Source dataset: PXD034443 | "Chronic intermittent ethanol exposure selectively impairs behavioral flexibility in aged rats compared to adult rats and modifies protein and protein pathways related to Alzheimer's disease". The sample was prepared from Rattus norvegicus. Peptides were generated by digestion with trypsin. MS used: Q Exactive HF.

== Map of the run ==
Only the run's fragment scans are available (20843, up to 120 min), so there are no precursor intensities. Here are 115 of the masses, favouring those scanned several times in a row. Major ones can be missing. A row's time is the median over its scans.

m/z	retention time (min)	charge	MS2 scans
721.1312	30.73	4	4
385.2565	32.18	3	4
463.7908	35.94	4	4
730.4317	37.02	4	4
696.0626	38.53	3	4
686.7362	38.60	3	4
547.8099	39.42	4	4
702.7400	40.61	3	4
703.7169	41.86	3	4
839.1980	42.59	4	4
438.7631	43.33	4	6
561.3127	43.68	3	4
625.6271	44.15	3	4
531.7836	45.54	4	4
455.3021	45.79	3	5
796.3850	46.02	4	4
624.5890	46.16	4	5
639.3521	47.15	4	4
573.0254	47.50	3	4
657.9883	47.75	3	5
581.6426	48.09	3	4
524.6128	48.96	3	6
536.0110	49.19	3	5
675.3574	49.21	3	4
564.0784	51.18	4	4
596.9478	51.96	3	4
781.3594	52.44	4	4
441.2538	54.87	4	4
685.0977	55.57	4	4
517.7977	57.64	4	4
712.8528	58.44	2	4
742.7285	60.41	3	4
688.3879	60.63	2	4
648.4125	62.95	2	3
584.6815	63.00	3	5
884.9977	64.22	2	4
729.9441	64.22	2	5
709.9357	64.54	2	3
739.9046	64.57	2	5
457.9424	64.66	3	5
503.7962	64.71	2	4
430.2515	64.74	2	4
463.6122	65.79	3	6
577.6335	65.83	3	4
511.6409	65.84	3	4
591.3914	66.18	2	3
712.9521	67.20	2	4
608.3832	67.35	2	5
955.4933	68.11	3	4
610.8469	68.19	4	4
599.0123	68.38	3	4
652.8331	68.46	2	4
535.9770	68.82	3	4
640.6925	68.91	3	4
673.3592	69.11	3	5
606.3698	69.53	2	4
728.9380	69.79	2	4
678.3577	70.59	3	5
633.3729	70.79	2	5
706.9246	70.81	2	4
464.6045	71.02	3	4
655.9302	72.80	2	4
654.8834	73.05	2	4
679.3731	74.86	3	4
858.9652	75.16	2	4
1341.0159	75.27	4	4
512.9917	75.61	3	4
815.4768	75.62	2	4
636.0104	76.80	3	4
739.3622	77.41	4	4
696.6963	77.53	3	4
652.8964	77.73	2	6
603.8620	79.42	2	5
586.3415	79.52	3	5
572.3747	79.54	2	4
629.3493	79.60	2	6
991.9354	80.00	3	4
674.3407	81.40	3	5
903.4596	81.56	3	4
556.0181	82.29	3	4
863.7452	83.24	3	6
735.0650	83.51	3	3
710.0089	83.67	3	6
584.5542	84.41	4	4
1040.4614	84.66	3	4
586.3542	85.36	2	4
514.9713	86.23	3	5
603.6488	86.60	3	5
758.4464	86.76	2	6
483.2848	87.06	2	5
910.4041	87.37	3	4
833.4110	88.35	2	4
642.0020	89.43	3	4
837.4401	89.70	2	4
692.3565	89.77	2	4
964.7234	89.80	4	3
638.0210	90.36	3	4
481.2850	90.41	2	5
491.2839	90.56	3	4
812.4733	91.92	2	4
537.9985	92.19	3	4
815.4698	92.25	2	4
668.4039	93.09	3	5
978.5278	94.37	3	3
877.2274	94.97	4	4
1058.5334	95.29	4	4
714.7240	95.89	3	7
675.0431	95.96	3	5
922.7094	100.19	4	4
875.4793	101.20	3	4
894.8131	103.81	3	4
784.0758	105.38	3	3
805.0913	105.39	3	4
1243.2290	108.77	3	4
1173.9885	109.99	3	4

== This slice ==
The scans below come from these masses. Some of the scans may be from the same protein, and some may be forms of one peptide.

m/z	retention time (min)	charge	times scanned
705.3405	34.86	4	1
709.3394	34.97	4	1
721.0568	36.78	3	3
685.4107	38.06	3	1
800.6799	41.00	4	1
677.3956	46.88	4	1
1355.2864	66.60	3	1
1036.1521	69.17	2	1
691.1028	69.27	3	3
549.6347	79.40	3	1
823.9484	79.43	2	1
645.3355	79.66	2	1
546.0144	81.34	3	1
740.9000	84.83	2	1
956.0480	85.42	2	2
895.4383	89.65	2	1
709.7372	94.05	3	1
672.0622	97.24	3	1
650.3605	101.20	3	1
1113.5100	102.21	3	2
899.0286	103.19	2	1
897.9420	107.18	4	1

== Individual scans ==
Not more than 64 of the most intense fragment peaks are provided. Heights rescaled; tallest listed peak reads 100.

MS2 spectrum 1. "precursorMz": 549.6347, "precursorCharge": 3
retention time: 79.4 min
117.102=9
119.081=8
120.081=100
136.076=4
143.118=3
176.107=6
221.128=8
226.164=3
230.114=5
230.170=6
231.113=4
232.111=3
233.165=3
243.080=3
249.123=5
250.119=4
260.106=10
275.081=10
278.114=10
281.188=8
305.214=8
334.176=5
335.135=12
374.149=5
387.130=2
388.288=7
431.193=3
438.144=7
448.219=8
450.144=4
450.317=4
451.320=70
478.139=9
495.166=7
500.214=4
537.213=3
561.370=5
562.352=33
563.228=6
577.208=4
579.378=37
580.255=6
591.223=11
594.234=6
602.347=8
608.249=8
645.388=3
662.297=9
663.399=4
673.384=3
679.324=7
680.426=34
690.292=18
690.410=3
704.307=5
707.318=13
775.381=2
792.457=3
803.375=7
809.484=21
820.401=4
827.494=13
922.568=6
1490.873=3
Putative peptide: VC[+57.0215]NYGLIFTQK[+304.2071] (confident, 99%)
Source protein: Non-selective voltage-gated ion channel VDAC3 (Vdac3, Q9R1Z0)
Peak annotations:
120.081: Imm-F
451.320: y1
579.378: y2
680.426: y3
562.352: y2-NH3
809.484: y4-H2O
690.292: b6-NH3
707.318: b6
827.494: y4
335.135: internal NYG
260.106: b2
278.114: internal NY
275.081: internal C[+57.0215]N
305.214: tag ion
448.219: internal NYGL
221.128: internal FT-CO
495.166: internal C[+57.0215]NYG
679.324: a6
803.375: b7-NH3
438.144: internal C[+57.0215]NY
594.234: b5
922.568: y5-H2O
334.176: internal YGL
230.114: internal TQ
249.123: internal FT
374.149: b3
561.370: y2-H2O
820.401: b7
250.119: internal NY-CO
663.399: y3-NH3
231.113: internal FT-H2O
577.208: b5-NH3
136.076: Imm-Y
537.213: b4
232.111: a2
226.164: y1++

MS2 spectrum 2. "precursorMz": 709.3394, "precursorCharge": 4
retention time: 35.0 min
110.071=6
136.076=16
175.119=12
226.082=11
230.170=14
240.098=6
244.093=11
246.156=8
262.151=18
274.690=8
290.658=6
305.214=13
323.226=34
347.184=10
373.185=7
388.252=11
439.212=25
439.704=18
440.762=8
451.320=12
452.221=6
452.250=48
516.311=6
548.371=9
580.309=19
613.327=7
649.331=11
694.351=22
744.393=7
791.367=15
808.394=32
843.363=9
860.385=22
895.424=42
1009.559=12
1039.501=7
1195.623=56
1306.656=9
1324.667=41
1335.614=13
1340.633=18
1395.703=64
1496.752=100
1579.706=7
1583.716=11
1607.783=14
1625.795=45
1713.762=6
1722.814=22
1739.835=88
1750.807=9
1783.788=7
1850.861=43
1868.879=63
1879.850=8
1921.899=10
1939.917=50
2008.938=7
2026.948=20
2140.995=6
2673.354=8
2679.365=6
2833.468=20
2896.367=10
Putative peptide: [+304.2071]-M[+15.9949]QNNSAENETAEGEEK[+304.2071]GESR (confident, 99%)
Source protein: Non-muscle caldesmon (Cald1, Q62736)
Peak annotations:
1496.752: y11
1739.835: y13
1395.703: y10
1868.879: y14
1195.623: y8
1939.917: y15
452.250: b1
1625.795: y12
1850.861: y14-H2O
895.424: b5
1324.667: y9
808.394: b4
1722.814: y13-NH3
694.351: b3
2026.948: y16
580.309: b2
262.151: y2
791.367: b4-NH3
1607.783: y12-H2O
305.214: tag ion
1009.559: y6
175.119: y1
244.093: internal EN
226.082: internal EN-H2O
1921.899: y15-H2O
1306.656: y9-H2O
440.762: y5++
744.393: b4-CH4SO
2008.938: y16-H2O
373.185: y3-H2O
2140.995: y17
516.311: b2-CH4SO

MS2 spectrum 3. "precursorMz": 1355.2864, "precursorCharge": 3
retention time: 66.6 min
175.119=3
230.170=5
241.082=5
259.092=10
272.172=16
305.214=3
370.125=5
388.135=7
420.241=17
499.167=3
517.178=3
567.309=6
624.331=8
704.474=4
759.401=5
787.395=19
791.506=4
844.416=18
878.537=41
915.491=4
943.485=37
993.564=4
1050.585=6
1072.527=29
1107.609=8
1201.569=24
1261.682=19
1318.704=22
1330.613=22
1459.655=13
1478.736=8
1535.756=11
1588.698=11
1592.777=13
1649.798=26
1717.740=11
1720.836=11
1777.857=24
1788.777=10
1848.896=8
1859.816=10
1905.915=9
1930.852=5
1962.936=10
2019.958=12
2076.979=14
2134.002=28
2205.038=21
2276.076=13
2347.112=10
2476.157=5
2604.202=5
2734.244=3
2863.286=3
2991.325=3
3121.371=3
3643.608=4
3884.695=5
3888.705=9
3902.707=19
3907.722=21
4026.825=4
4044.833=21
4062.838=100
Putative peptide: [+304.2071]-DFGYGVEEEEEEAAAGGGGGAGAGGGC[+57.0215]GPGGGDSSK[+304.2071]PR (confident, 99%)
Source protein: Ras-related GTP-binding protein (Rragc, Q0D2L6)
Peak annotations:
878.537: y5
943.485: b6
1072.527: b7
2134.002: y23
1649.798: y15
1777.857: y17
1201.569: b8
1318.704: y11
1330.613: b9
2205.038: y24
1261.682: y10
787.395: b4
844.416: b5
420.241: b1
272.172: y2
2076.979: y22
1459.655: b10
1592.777: y14
2276.076: y25
2019.958: y21
1717.740: b12
1588.698: b11
1535.756: y13
1720.836: y16
2347.112: y26
1962.936: y20
1788.777: b13
259.092: internal EE
1859.816: b14
1905.915: y19
1848.896: y18
1107.609: y8
1478.736: y12
624.331: b3
388.135: internal EEE
1050.585: y7
567.309: b2
1930.852: b15
759.401: a4
241.082: internal EE-H2O
2476.157: y27
370.125: internal EEE-H2O
791.506: y4
915.491: a6
993.564: y6
704.474: y3
3121.371: y32
2734.244: y29
305.214: tag ion
175.119: y1
517.178: internal EEEE
2863.286: y30

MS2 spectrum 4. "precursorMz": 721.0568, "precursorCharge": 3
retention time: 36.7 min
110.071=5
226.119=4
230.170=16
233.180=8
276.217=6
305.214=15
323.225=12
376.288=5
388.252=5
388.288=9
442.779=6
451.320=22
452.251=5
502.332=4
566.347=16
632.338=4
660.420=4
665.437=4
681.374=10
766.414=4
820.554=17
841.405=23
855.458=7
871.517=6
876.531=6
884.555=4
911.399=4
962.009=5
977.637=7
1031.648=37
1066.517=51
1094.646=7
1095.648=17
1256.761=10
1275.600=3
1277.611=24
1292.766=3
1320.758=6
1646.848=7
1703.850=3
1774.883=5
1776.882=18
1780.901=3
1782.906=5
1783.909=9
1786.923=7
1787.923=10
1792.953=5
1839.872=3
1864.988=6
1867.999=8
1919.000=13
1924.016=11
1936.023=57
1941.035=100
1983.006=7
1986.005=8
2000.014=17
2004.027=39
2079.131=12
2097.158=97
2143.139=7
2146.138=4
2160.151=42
Putative peptide: [+304.2071]-M[+15.9949]K[+304.2071]PNPQC[+57.0215]DDK[+304.2071] (confident, 99%)
Source protein: Ubiquitin-like modifier-activating enzyme 5 (Uba5, Q5M7A4)
Peak annotations:
1066.517: y6
1031.648: b4-CH4SO
1277.611: y8
841.405: y4
451.320: y1
1095.648: b4
820.554: b2-CH4SO
566.347: y2
305.214: tag ion
681.374: y3
1256.761: b6-CH4SO
1646.848: b9-CH4SO
855.458: y9++
442.779: b2++
1320.758: b6
452.251: b1
884.555: b2
1292.766: a6

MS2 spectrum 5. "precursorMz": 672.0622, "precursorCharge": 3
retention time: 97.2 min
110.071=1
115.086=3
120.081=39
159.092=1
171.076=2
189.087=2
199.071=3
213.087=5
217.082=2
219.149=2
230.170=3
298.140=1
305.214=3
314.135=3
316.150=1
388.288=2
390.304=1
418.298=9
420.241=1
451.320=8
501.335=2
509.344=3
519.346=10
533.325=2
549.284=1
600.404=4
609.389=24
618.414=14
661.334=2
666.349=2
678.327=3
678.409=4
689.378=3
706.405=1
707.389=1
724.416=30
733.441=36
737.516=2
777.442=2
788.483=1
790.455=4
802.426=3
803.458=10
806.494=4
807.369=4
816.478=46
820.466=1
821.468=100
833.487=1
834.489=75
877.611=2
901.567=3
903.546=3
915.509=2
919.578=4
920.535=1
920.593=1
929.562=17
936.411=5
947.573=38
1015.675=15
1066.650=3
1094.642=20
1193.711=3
Putative peptide: [+304.2071]-LTVDTIFVPN[+0.9840]TGK[+304.2071] (confident, 99%)
Source protein: Non-selective voltage-gated ion channel VDAC3 (Vdac3, Q9R1Z0)
Peak annotations:
821.468: y5
834.489: b5
816.478: b5-H2O
120.081: Imm-F
947.573: b6
733.441: b4
724.416: y4
609.389: y3
1094.642: b7
929.562: b6-H2O
618.414: b3
803.458: y5-H2O
519.346: b2
418.298: b1
451.320: y1
213.087: internal PN[+0.9840]
919.578: a6
600.404: b3-H2O
806.494: a5
199.071: internal DT-H2O
305.214: tag ion
1193.711: b8
1066.650: a7
314.135: internal PN[+0.9840]T
501.335: b2-H2O
189.087: internal DT-CO
217.082: internal DT
706.405: y4-H2O
298.140: internal TVD-H2O
316.150: internal TVD
920.535: y6
707.389: y4-NH3
390.304: a1

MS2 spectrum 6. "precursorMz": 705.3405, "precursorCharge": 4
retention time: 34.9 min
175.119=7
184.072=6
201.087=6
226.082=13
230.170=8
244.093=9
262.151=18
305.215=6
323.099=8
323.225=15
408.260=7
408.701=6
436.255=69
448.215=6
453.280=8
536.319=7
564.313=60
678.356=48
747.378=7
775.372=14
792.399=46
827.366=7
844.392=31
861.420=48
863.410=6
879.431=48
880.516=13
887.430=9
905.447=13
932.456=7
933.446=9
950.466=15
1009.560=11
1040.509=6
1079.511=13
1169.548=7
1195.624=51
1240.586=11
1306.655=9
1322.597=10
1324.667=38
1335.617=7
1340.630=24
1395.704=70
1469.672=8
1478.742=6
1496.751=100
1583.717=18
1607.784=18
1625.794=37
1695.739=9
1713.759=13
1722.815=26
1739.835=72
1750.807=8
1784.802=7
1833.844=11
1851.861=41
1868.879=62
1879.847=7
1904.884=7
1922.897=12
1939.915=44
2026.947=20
Against scan 2, the neutral mass is about 16.00 Da lighter. Shared peaks include that scan's y9, y10, y11, y12, y13, y14, y15 and y16. Moved by the same mass: that scan's b1 to 436.255, b2 to 564.313, b3 to 678.356, b4 to 792.399, b5 to 879.431.
Putative peptide: [+304.2071]-MQNNSAENETAEGEEK[+304.2071]GESR (confident, 99%)
Source protein: Non-muscle caldesmon (Cald1, Q62736)
Peak annotations:
1496.751: y11
1739.835: y13
1395.704: y10
436.255: b1
1868.879: y14
564.313: b2
1195.624: y8
678.356: b3
879.431: b5
861.420: b5-H2O
792.399: b4
1939.915: y15
1851.861: y14-NH3
1324.667: y9
1625.794: y12
1722.815: y13-NH3
2026.947: y16
1607.784: y12-H2O
262.151: y2
950.466: b6
775.372: b4-NH3
226.082: internal EN-H2O
1079.511: b7
880.516: y5
1922.897: y15-NH3
1009.560: y6
1322.597: b9
244.093: internal EN
933.446: b6-NH3
1306.655: y9-H2O
536.319: a2
175.119: y1
932.456: b6-H2O
408.260: a1
305.215: tag ion
1478.742: y11-H2O
448.215: y4
201.087: internal AE

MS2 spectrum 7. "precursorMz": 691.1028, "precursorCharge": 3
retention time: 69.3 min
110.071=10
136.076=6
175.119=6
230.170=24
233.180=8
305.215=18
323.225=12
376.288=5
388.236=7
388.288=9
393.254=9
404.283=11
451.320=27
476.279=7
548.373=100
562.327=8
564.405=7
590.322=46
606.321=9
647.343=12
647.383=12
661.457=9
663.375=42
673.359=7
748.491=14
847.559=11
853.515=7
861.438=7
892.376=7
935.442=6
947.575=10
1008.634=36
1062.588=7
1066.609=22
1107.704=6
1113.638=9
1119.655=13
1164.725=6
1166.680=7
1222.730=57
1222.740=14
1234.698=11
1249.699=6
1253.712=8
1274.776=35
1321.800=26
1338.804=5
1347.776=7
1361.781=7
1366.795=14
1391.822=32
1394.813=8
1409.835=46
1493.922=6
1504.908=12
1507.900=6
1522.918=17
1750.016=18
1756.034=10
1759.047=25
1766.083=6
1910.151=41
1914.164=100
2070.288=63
Putative peptide: [+304.2071]-K[+304.2071]QLADETLLK[+304.2071] (probable, 90%)
Source protein: Lamin-B1 (Lmnb1, P70615)
Peak annotations:
451.320: y1
305.215: tag ion
647.383: b6++
847.559: b2-H2O
1394.813: b7
564.405: y2
1507.900: b8
1164.725: b5

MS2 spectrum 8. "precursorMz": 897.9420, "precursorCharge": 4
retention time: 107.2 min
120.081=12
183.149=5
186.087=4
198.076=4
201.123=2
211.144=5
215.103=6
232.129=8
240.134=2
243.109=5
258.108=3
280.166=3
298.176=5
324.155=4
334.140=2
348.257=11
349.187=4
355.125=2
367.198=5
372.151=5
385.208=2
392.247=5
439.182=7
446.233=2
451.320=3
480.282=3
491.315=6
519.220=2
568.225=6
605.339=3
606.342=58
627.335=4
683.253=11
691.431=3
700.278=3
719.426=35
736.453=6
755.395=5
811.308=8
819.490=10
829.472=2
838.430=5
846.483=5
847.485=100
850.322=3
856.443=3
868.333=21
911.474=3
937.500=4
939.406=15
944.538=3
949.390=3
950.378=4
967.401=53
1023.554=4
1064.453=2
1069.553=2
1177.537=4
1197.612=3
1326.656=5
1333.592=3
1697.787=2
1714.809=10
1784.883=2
Putative peptide: [+304.2071]-SVDIQPPEDEDQGVPLSSIEQTVNQEFANV (probable, 90%)
Source protein: Glycophorin-A (rCG_51636, A6IYH5)
Peak annotations:
847.485: b5
606.342: b3
719.426: b4
120.081: Imm-F
683.253: internal PPEDED
819.490: a5
1714.809: b13
232.129: y2
439.182: internal PPED
568.225: internal PPEDE
491.315: b2
215.103: y2-NH3
183.149: internal PL-CO
372.151: internal NQE
392.247: b1
243.109: internal NQ
211.144: internal PL
298.176: internal PLS
627.335: internal PLSSIE
324.155: internal PPE
186.087: internal QG
280.166: internal PLS-H2O
258.108: internal EQ
691.431: a4
944.538: b6
385.208: internal PLSS
1697.787: b13-NH3
519.220: internal NQEF
201.123: internal LS
829.472: b5-H2O

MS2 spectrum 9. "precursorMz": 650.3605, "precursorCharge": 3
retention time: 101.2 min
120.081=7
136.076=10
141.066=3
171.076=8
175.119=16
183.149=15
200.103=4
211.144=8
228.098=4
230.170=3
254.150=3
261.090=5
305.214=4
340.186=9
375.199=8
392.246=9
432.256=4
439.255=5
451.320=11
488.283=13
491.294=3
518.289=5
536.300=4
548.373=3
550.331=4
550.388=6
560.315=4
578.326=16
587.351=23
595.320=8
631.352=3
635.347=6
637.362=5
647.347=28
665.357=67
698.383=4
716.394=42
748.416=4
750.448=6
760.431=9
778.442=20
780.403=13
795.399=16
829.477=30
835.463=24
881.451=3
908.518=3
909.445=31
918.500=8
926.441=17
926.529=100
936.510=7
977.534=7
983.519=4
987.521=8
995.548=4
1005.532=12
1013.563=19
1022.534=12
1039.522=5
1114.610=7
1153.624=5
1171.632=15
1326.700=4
Putative peptide: [+304.2071]-SWSLGTSPLEVLAER (confident, 99%)
Source protein: F-actin monooxygenase (Mical3, A0A8I6A4K7)
Peak annotations:
926.529: y8
665.357: b3
716.394: y6
829.477: y7
647.347: b3-H2O
835.463: b5
587.351: y5
778.442: b4
1013.563: y9
578.326: b2
175.119: y1
1171.632: y11
183.149: internal PL-CO
488.283: y4
1005.532: b7-H2O
340.186: internal PLE
760.431: b4-H2O
392.246: b1
375.199: y3
918.500: b6-H2O
211.144: internal PL
1114.610: y10
936.510: b6
750.448: a4
1153.624: y11-H2O
637.362: a3
439.255: internal PLEV
560.315: b2-H2O
550.331: a2
305.214: tag ion
698.383: y6-H2O
995.548: y9-H2O
908.518: y8-H2O
Further peaks fit a co-eluting peptide: [+304.2071]-WSAMEIMEAYSVAR (3+), giving y4 432.256, y5 595.320, b4 780.403, y7 795.399, b5 909.445, y8 926.441, b6 1022.534, y9 1039.522

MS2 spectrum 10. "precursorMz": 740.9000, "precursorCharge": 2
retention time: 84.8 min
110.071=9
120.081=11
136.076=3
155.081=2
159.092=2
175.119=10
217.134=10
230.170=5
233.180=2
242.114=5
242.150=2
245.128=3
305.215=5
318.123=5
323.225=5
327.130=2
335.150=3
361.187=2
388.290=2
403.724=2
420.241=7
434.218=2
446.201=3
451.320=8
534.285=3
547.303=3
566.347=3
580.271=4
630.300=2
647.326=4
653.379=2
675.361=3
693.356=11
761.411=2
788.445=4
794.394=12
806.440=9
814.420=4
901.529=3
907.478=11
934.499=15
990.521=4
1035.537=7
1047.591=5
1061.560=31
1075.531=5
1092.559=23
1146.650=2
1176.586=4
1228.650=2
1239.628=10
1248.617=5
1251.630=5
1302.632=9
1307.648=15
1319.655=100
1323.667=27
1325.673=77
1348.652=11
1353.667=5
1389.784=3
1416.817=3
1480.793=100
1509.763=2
Putative peptide: [+304.2071]-DC[+57.0215]LLQIVC[+57.0215]R (confident, 99%)
Source protein: Pleckstrin homology domain containing B2 (Plekhb2, A0A8I6AN59)
Peak annotations:
1480.793: parent
1061.560: y8
934.499: b5
693.356: b3
175.119: y1
806.440: b4
420.241: b1
318.123: y2-NH3
1047.591: b6
305.215: tag ion
788.445: y6
580.271: b2
675.361: y5
901.529: y7
335.150: y2
547.303: y4
434.218: y3
1146.650: b7

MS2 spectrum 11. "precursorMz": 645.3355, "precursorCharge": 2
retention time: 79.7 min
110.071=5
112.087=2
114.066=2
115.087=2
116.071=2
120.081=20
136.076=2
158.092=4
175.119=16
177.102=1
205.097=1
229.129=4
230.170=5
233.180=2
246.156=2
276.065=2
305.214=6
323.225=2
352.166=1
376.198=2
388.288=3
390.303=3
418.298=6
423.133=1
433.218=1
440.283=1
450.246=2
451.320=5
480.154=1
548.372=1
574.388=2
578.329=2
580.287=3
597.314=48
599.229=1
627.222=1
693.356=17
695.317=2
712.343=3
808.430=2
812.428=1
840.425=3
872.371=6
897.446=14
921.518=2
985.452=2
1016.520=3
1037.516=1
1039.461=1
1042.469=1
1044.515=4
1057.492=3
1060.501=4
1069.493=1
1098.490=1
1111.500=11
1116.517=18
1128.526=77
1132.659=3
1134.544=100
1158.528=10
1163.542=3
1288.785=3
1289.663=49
Putative peptide: [+304.2071]-LC[+57.0215]DFGFAR (probable, 85%) or [+304.2071]-IC[+57.0215]DFGFAR (unlikely, 15%)
Mass alone cannot separate the I and L versions.
Source protein: Cyclin-dependent kinase-like 5 (Cdkl5, A0ABK0LP10) (or a close relative)
Peak annotations (best match):
1289.663: parent
597.314: y5
120.081: Imm-F
693.356: b3
175.119: y1
897.446: b5
872.371: y7
418.298: b1
305.214: tag ion
229.129: y2-NH3
158.092: y1-NH3
1044.515: b6
840.425: b4
712.343: y6
390.303: a1
1016.520: a6
580.287: y5-NH3
450.246: y4
246.156: y2
578.329: b2
112.087: Imm-R-NH3
376.198: y3-NH3
695.317: y6-NH3
812.428: a4
352.166: internal FGF
480.154: internal C[+57.0215]DFG
433.218: y4-NH3
423.133: internal C[+57.0215]DF

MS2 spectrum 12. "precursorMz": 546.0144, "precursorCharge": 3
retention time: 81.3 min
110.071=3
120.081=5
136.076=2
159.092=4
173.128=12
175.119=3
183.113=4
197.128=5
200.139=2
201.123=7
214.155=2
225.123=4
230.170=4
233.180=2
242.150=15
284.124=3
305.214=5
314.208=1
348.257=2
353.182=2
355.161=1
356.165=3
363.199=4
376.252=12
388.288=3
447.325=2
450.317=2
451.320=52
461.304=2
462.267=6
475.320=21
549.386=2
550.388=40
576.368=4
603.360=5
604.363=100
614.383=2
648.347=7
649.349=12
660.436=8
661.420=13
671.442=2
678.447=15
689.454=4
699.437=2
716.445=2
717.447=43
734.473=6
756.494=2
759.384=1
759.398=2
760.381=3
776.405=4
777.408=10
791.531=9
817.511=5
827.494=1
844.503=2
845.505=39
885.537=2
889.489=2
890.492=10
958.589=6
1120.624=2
Putative peptide: [+304.2071]-AVELQLQVK[+304.2071] (confident, 99%)
Source protein: RNA polymerase II-associated protein 3 (Rpap3, Q68FQ7)
Peak annotations:
604.363: b3
451.320: y1
717.447: b4
550.388: y2
845.505: b5
475.320: b2
242.150: internal LQ
678.447: y3
661.420: y3-NH3
376.252: b1
791.531: y4
660.436: y3-H2O
958.589: b6
305.214: tag ion
817.511: a5
576.368: a3
689.454: a4
348.257: a1
214.155: internal LQ-CO
699.437: b4-H2O
447.325: a2
827.494: b5-H2O

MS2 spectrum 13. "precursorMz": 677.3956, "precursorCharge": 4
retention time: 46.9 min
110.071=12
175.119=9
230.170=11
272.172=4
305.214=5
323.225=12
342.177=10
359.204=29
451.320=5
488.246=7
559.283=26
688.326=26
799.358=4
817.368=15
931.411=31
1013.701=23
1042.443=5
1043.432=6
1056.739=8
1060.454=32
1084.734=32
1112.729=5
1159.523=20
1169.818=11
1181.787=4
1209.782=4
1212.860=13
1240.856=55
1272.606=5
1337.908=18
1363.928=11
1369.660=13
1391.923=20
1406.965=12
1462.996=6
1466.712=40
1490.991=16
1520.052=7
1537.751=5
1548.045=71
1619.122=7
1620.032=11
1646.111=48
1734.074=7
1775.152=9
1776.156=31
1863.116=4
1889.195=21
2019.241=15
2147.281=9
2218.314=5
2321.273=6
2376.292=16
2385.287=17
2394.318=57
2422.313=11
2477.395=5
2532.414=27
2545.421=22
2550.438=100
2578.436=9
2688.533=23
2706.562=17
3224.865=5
Putative peptide: [+304.2071]-K[+304.2071]K[+304.2071]APPLVENEEAEPSR (confident, 99%)
Source protein: PDZ domain-containing protein GIPC1 (Gipc1, Q9Z254)
Peak annotations:
1548.045: b6
1240.856: b3
1466.712: y13
1060.454: y9
1776.156: b8
931.411: y8
359.204: y3
559.283: y5
688.326: y6
1159.523: y10
1337.908: b4
2706.562: parent
817.368: y7
2019.241: b10
1369.660: y12
1212.860: a3
1169.818: b2
342.177: y3-NH3
175.119: y1
1520.052: a6
488.246: y4
1043.432: y9-NH3
305.214: tag ion
1042.443: y9-H2O
1272.606: y11
1537.751: y14
799.358: y7-H2O

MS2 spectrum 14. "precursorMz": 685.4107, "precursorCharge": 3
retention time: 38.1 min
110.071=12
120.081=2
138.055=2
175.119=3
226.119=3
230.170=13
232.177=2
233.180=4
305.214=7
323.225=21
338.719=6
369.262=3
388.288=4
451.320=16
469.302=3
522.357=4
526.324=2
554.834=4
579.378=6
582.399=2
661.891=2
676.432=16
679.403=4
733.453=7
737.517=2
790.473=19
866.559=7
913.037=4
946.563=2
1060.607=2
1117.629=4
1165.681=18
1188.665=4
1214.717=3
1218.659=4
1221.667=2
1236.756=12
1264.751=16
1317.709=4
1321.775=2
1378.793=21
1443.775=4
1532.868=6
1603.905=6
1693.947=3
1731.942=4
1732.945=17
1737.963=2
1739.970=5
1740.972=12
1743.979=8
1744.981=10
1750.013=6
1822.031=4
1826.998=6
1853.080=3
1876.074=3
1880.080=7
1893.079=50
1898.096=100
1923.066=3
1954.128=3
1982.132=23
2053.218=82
Putative peptide: [+304.2071]-K[+304.2071]EAGGGGVGGPGAK[+304.2071] (confident, 99%)
Source protein: SERPINE1 mRNA-binding protein 1 (Serbp1, Q6AXS5)
Peak annotations:
1378.793: b10
790.473: y6
1165.681: b7
1264.751: b8
676.432: y4
451.320: y1
1236.756: a8
866.559: b2
305.214: tag ion
733.453: y5
338.719: y4++
1532.868: b12
579.378: y3
1603.905: b13
1317.709: y13
679.403: parent-H2O+++
554.834: b6++
522.357: y2
1188.665: y12
1117.629: y11
469.302: b3++
226.119: internal PGA
369.262: b1++
946.563: y8
526.324: b5++
1321.775: b9
737.517: b1
1060.607: y10

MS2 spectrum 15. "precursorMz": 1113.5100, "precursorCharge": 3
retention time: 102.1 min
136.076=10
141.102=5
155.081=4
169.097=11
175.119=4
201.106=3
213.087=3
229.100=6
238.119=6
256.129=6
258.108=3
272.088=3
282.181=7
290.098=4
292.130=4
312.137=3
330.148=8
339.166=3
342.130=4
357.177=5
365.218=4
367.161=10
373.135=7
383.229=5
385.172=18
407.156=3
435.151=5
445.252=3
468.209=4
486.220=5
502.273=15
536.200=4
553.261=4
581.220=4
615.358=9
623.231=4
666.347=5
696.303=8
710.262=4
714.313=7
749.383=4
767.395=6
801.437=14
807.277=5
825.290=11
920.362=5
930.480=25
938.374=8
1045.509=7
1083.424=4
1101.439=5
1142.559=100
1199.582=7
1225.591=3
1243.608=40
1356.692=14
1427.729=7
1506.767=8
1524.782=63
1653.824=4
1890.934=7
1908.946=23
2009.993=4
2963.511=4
Putative peptide: SDSYQEDIYPMTPGTEPALTPDEWLGGVNR (confident, 99%)
Source protein: Coronin (Coro2b, F1LMV9)
Peak annotations:
1142.559: y10
1524.782: y14
1243.608: y11
930.480: y8
1908.946: y18
385.172: internal PGTE
502.273: y5
801.437: y7
1356.692: y12
825.290: b7
169.097: internal PA
136.076: Imm-Y
615.358: y6
938.374: b8
330.148: internal PMT
1506.767: y14-H2O
282.181: internal PAL
1890.934: y18-H2O
1427.729: y13
373.135: internal QED
1045.509: y9
238.119: internal TPG-H2O
256.129: internal TPG
229.100: internal PM
357.177: internal TPGT
486.220: internal QEDI
141.102: internal PA-CO
383.229: internal PALT
920.362: b8-H2O
1101.439: b9
807.277: b7-H2O
435.151: b4-H2O
155.081: internal PG
292.130: internal YQ
290.098: b3
581.220: b5
175.119: y1
1653.824: y15
710.262: b6
536.200: internal YQED
553.261: internal PGTEPA
2009.993: y19
1083.424: b9-H2O
342.130: internal PDE
201.106: internal PM-CO
445.252: y4
1225.591: y11-H2O
258.108: internal QE
312.137: internal PMT-H2O
213.087: internal PD
272.088: b3-H2O

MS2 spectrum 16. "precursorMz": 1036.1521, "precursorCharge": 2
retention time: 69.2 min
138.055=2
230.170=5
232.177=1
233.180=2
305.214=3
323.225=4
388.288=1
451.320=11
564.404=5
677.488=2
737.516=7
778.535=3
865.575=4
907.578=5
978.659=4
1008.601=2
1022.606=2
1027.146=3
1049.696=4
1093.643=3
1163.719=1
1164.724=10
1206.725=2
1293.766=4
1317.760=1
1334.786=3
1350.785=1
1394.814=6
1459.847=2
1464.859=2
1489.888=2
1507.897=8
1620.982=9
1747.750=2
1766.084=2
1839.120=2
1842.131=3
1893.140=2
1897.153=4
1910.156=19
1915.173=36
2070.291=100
Same neutral mass as scan 7, at another charge and at about the same time. Shared peaks include that scan's b5, b7, b8, y1 and y2.
Putative peptide: [+304.2071]-K[+304.2071]QLADETLLK[+304.2071] (confident, 99%)
Source protein: Lamin-B1 (Lmnb1, P70615)
Peak annotations:
451.320: y1
1164.724: b5
1620.982: b9
1507.897: b8
737.516: b1
1394.814: b7
564.404: y2
907.578: y5
865.575: b2
978.659: b3
1049.696: b4
1293.766: b6
1093.643: y7
305.214: tag ion
1027.146: parent-H2O++
1334.786: y9
778.535: y4
1022.606: y6
677.488: y3
1489.888: b8-H2O
1206.725: y8
1317.760: y9-NH3

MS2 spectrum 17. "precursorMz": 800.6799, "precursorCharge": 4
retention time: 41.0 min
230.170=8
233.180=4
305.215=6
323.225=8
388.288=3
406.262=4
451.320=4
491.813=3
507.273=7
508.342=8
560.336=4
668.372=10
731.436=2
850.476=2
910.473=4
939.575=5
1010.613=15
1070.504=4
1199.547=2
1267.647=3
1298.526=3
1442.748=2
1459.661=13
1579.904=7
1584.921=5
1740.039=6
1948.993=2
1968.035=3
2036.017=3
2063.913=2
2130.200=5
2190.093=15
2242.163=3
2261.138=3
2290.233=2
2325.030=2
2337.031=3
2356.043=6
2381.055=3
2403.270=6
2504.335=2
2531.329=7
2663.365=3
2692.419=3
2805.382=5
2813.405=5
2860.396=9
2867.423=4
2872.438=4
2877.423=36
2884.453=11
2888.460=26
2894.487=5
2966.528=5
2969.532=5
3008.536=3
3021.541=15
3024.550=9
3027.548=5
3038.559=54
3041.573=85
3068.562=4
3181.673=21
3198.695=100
Putative peptide: [+304.2071]-SDK[+304.2071]APGSGK[+304.2071]PYEC[+57.0215]NQC[+57.0215]GK[+304.2071] (confident, 99%)
Source protein: Zinc finger protein 37 (Zfp37, O88553)
Peak annotations:
1010.613: b4
2190.093: y14
1459.661: y9
668.372: y3
508.342: y2
507.273: b2
305.215: tag ion
939.575: b3
2130.200: b12
1070.504: y6
910.473: y5
451.320: y1
2036.017: y12
2261.138: y15
2290.233: b13
1199.547: y7
1948.993: y11

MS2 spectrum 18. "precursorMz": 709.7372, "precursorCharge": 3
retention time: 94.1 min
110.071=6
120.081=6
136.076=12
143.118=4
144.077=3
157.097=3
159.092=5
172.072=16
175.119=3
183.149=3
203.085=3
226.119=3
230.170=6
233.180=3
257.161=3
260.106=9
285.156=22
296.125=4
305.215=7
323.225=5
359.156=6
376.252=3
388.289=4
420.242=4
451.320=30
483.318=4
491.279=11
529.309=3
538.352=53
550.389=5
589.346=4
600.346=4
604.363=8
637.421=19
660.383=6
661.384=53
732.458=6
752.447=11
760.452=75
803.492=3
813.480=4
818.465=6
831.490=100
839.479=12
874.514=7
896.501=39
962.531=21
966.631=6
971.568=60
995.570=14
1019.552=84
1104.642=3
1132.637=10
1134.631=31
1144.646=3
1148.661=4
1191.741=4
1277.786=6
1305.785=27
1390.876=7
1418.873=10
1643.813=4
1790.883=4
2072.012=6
Putative peptide: [+304.2071]-ADIGVAMGIVGSDVSK[+304.2071] (confident, 99%)
Source protein: Sodium/potassium-transporting ATPase subunit alpha-1 (Atp1a1, P06685)
Peak annotations:
831.490: b6
1019.552: b8
760.452: b5
538.352: y2
661.384: b4
896.501: y6
451.320: y1
962.531: b7
637.421: y3
995.570: y7
839.479: y5
752.447: y4
491.279: b2
1132.637: b9
260.106: internal AMG
604.363: b3
305.215: tag ion
732.458: a5
359.156: internal VGSD
813.480: b6-H2O
420.242: y5++
1104.642: a9
203.085: internal AM
157.097: internal GV
803.492: a6
376.252: b1

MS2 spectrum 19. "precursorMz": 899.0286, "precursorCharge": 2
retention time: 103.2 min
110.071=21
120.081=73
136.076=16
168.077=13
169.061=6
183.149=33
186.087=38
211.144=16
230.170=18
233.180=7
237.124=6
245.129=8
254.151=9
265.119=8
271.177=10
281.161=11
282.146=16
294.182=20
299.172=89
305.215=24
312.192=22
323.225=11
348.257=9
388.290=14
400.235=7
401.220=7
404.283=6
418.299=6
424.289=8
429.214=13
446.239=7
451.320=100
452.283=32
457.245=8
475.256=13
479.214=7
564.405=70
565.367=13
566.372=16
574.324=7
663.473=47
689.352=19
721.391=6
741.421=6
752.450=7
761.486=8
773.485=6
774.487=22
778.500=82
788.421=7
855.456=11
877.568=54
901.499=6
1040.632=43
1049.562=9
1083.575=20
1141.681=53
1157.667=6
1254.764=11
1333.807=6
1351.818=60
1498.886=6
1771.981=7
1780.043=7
Putative peptide: QGIFPITYVDVLK[+304.2071] (confident, 99%)
Source protein: Sorbin and SH3 domain containing 1 (Sorbs1, A0ABK0LDC1)
Peak annotations:
451.320: y1
299.172: b3
778.500: y4
120.081: Imm-F
564.405: y2
1351.818: y9
877.568: y5
1141.681: y7
663.473: y3
1040.632: y6
186.087: b2
183.149: internal PI-CO
305.215: tag ion
312.192: internal PIT
294.182: internal PIT-H2O
689.352: internal PITYVD
136.076: Imm-Y
282.146: b3-NH3
211.144: internal PI
429.214: b4-NH3
475.256: internal PITY
168.077: b2-H2O
281.161: b3-H2O
1254.764: y8
271.177: a3
245.129: internal FP
265.119: internal TY
574.324: internal PITYV
446.239: b4
479.214: internal TYVD
1333.807: y9-H2O
1498.886: y10
237.124: internal TY-CO
169.061: b2-NH3

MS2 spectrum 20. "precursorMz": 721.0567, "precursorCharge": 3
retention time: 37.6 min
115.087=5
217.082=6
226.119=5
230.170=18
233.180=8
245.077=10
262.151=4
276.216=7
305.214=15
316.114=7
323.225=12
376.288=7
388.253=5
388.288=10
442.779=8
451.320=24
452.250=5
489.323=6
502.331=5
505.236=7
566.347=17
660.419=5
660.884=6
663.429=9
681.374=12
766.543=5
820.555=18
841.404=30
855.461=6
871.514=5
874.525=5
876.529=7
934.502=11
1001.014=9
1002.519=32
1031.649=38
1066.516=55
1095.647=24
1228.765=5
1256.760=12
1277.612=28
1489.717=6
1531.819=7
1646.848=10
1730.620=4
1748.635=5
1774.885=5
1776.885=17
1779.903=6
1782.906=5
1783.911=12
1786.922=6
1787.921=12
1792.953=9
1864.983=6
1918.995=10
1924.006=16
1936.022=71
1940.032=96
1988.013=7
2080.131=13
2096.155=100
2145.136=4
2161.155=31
Same precursor as scan 4. Shared peaks include scan 4's b4, y1, y2, y3, y4, y6, y8 and y9++.
Putative peptide: [+304.2071]-M[+15.9949]K[+304.2071]PNPQC[+57.0215]DDK[+304.2071] (confident, 99%)
Source protein: Ubiquitin-like modifier-activating enzyme 5 (Uba5, Q5M7A4)
Peak annotations:
1066.516: y6
1031.649: b4-CH4SO
2161.155: parent
841.404: y4
1277.612: y8
1095.647: b4
451.320: y1
820.555: b2-CH4SO
566.347: y2
305.214: tag ion
681.374: y3
1256.760: b6-CH4SO
1646.848: b9-CH4SO
442.779: b2++
1531.819: b8-CH4SO
660.884: b6++
855.461: y9++
452.250: b1

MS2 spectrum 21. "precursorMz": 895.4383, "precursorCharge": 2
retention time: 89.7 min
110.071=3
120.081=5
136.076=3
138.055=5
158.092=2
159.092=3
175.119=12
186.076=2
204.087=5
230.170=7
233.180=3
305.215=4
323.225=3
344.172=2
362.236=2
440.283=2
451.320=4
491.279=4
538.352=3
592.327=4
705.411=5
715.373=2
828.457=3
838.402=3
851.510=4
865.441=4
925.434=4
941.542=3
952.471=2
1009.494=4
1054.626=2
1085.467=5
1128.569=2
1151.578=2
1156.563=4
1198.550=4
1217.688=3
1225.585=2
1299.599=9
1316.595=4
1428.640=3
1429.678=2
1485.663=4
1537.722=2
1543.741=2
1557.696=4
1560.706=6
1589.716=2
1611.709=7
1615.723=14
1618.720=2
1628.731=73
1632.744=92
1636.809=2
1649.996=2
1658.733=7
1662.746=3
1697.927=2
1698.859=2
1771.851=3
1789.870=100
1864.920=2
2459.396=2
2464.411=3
Putative peptide: [+304.2071]-GETLC[+57.0215]SGFC[+57.0215]LWR (confident, 99%)
Source protein: Acyl-coenzyme A thioesterase 11 (Acot11, F1LX28)
Peak annotations:
1789.870: parent
175.119: y1
1299.599: y10
705.411: b4
1085.467: y8
120.081: Imm-F
1198.550: y9
925.434: y7
1316.595: b9
1009.494: b7
592.327: b3
1156.563: b8
305.215: tag ion
491.279: b2
865.441: b5
159.092: Imm-W
838.402: y6
1428.640: y11
344.172: y2-NH3
1429.678: b10
952.471: b6
362.236: b1
1128.569: a8
158.092: y1-NH3

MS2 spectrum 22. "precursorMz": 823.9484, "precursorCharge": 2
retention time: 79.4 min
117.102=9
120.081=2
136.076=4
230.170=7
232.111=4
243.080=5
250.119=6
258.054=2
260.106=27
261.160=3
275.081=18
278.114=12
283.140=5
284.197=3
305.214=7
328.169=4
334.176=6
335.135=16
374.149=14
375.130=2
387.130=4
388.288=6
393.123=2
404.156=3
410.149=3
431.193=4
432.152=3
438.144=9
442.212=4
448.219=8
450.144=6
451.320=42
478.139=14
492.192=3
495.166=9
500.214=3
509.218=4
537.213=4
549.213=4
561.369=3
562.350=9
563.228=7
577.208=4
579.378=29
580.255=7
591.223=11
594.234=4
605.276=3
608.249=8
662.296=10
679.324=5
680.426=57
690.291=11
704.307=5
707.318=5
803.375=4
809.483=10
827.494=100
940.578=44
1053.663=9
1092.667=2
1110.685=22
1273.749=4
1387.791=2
Same neutral mass as scan 1, in a different charge state and at about the same time. Shared peaks include scan 1's b3, b4, b5, b6, y1, y2, y3 and y4.
Putative peptide: VC[+57.0215]NYGLIFTQK[+304.2071] (confident, 99%)
Source protein: Non-selective voltage-gated ion channel VDAC3 (Vdac3, Q9R1Z0)
Peak annotations:
827.494: y4
680.426: y3
940.578: y5
451.320: y1
579.378: y2
260.106: b2
1110.685: y7
275.081: internal C[+57.0215]N
335.135: internal NYG
374.149: b3
278.114: internal NY
690.291: b6-NH3
809.483: y4-H2O
495.166: internal C[+57.0215]NYG
1053.663: y6
438.144: internal C[+57.0215]NY
562.350: y2-NH3
448.219: internal NYGL
305.214: tag ion
250.119: internal NY-CO
334.176: internal YGL
707.318: b6
679.324: a6
509.218: a4
1273.749: y8
537.213: b4
577.208: b5-NH3
594.234: b5
803.375: b7-NH3
232.111: a2
136.076: Imm-Y
284.197: internal GLI
561.369: y2-H2O
261.160: internal IF
1092.667: y7-H2O
1387.791: y9
120.081: Imm-F

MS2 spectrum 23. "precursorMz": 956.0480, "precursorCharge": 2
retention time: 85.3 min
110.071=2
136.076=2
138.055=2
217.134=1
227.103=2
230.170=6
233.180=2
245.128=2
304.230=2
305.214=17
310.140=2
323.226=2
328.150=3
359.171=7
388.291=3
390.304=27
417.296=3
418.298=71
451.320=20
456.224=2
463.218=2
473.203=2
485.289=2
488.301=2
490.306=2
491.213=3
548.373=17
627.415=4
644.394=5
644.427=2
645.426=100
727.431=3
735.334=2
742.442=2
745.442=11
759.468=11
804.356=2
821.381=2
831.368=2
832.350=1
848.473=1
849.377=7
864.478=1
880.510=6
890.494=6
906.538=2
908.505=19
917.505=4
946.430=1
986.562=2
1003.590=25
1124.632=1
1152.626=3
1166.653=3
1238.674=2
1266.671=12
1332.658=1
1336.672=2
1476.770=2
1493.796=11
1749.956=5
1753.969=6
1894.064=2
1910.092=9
Putative peptide: [+304.2071]-IPETYPFNPPK[+304.2071] (confident, 99%)
Source protein: Ubiquitin-conjugating enzyme E2 K (Ube2k, A0A8I6A356)
Peak annotations:
645.426: y3
418.298: b1
390.304: a1
1003.590: y6
451.320: y1
908.505: b5
305.214: tag ion
548.373: y2
1266.671: b8
745.442: b4
759.468: y4
1493.796: y10
359.171: internal PFN
890.494: b5-H2O
880.510: a5
644.394: b3
627.415: y3-H2O
328.150: internal PET
491.213: internal PETY
1152.626: b7
1166.653: y7
727.431: b4-H2O
742.442: y4-NH3
136.076: Imm-Y
227.103: internal PE
310.140: internal PET-H2O
1238.674: a8
735.334: internal PETYPF
245.128: internal PF
1476.770: y10-NH3
986.562: y6-NH3
456.224: internal PFNP
906.538: y5
217.134: internal PF-CO
1124.632: a7

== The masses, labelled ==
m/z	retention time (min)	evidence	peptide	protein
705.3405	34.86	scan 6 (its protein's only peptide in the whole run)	[+304.2071]-MQNNSAENETAEGEEK[+304.2071]GESR	Cald1 (rests on one peptide)
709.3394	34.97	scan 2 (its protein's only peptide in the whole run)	[+304.2071]-M[+15.9949]QNNSAENETAEGEEK[+304.2071]GESR	Cald1 (rests on one peptide)
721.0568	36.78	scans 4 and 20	[+304.2071]-M[+15.9949]K[+304.2071]PNPQC[+57.0215]DDK[+304.2071]	Uba5
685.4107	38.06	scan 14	[+304.2071]-K[+304.2071]EAGGGGVGGPGAK[+304.2071]	Serbp1
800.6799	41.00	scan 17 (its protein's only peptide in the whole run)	[+304.2071]-SDK[+304.2071]APGSGK[+304.2071]PYEC[+57.0215]NQC[+57.0215]GK[+304.2071]	Zfp37 (rests on one peptide)
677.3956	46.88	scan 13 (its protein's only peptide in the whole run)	[+304.2071]-K[+304.2071]K[+304.2071]APPLVENEEAEPSR	Gipc1 (rests on one peptide)
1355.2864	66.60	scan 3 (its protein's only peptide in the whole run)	[+304.2071]-DFGYGVEEEEEEAAAGGGGGAGAGGGC[+57.0215]GPGGGDSSK[+304.2071]PR	Rragc (rests on one peptide)
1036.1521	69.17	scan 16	[+304.2071]-K[+304.2071]QLADETLLK[+304.2071]	Lmnb1
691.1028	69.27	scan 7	[+304.2071]-K[+304.2071]QLADETLLK[+304.2071]	Lmnb1
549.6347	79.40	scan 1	VC[+57.0215]NYGLIFTQK[+304.2071]	Vdac3
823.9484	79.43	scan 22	VC[+57.0215]NYGLIFTQK[+304.2071]	Vdac3
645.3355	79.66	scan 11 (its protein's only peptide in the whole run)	[+304.2071]-LC[+57.0215]DFGFAR	Cdkl5 (or a close relative) (rests on one peptide)
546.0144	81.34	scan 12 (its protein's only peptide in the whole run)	[+304.2071]-AVELQLQVK[+304.2071]	Rpap3 (rests on one peptide)
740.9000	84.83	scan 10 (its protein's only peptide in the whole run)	[+304.2071]-DC[+57.0215]LLQIVC[+57.0215]R	Plekhb2 (rests on one peptide)
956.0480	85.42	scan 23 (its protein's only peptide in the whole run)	[+304.2071]-IPETYPFNPPK[+304.2071]	Ube2k (rests on one peptide)
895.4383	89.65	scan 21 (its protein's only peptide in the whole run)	[+304.2071]-GETLC[+57.0215]SGFC[+57.0215]LWR	Acot11 (rests on one peptide)
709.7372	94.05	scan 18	[+304.2071]-ADIGVAMGIVGSDVSK[+304.2071]	Atp1a1
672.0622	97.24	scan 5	[+304.2071]-LTVDTIFVPN[+0.9840]TGK[+304.2071]	Vdac3
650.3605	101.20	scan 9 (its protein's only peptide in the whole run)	[+304.2071]-SWSLGTSPLEVLAER	Mical3 (rests on one peptide)
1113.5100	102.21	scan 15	SDSYQEDIYPMTPGTEPALTPDEWLGGVNR	Coro2b
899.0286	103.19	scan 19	QGIFPITYVDVLK[+304.2071]	Sorbs1
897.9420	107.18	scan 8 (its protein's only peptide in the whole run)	[+304.2071]-SVDIQPPEDEDQGVPLSSIEQTVNQEFANV	Glycophorin-A (A6IYH5) (rests on one peptide)

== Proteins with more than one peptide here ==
- Scans 1, 5 and 22: 2 peptides of Non-selective voltage-gated ion channel VDAC3 (Vdac3, Q9R1Z0). These scans cover residues 64-74 and 97-109 of its 283 residues.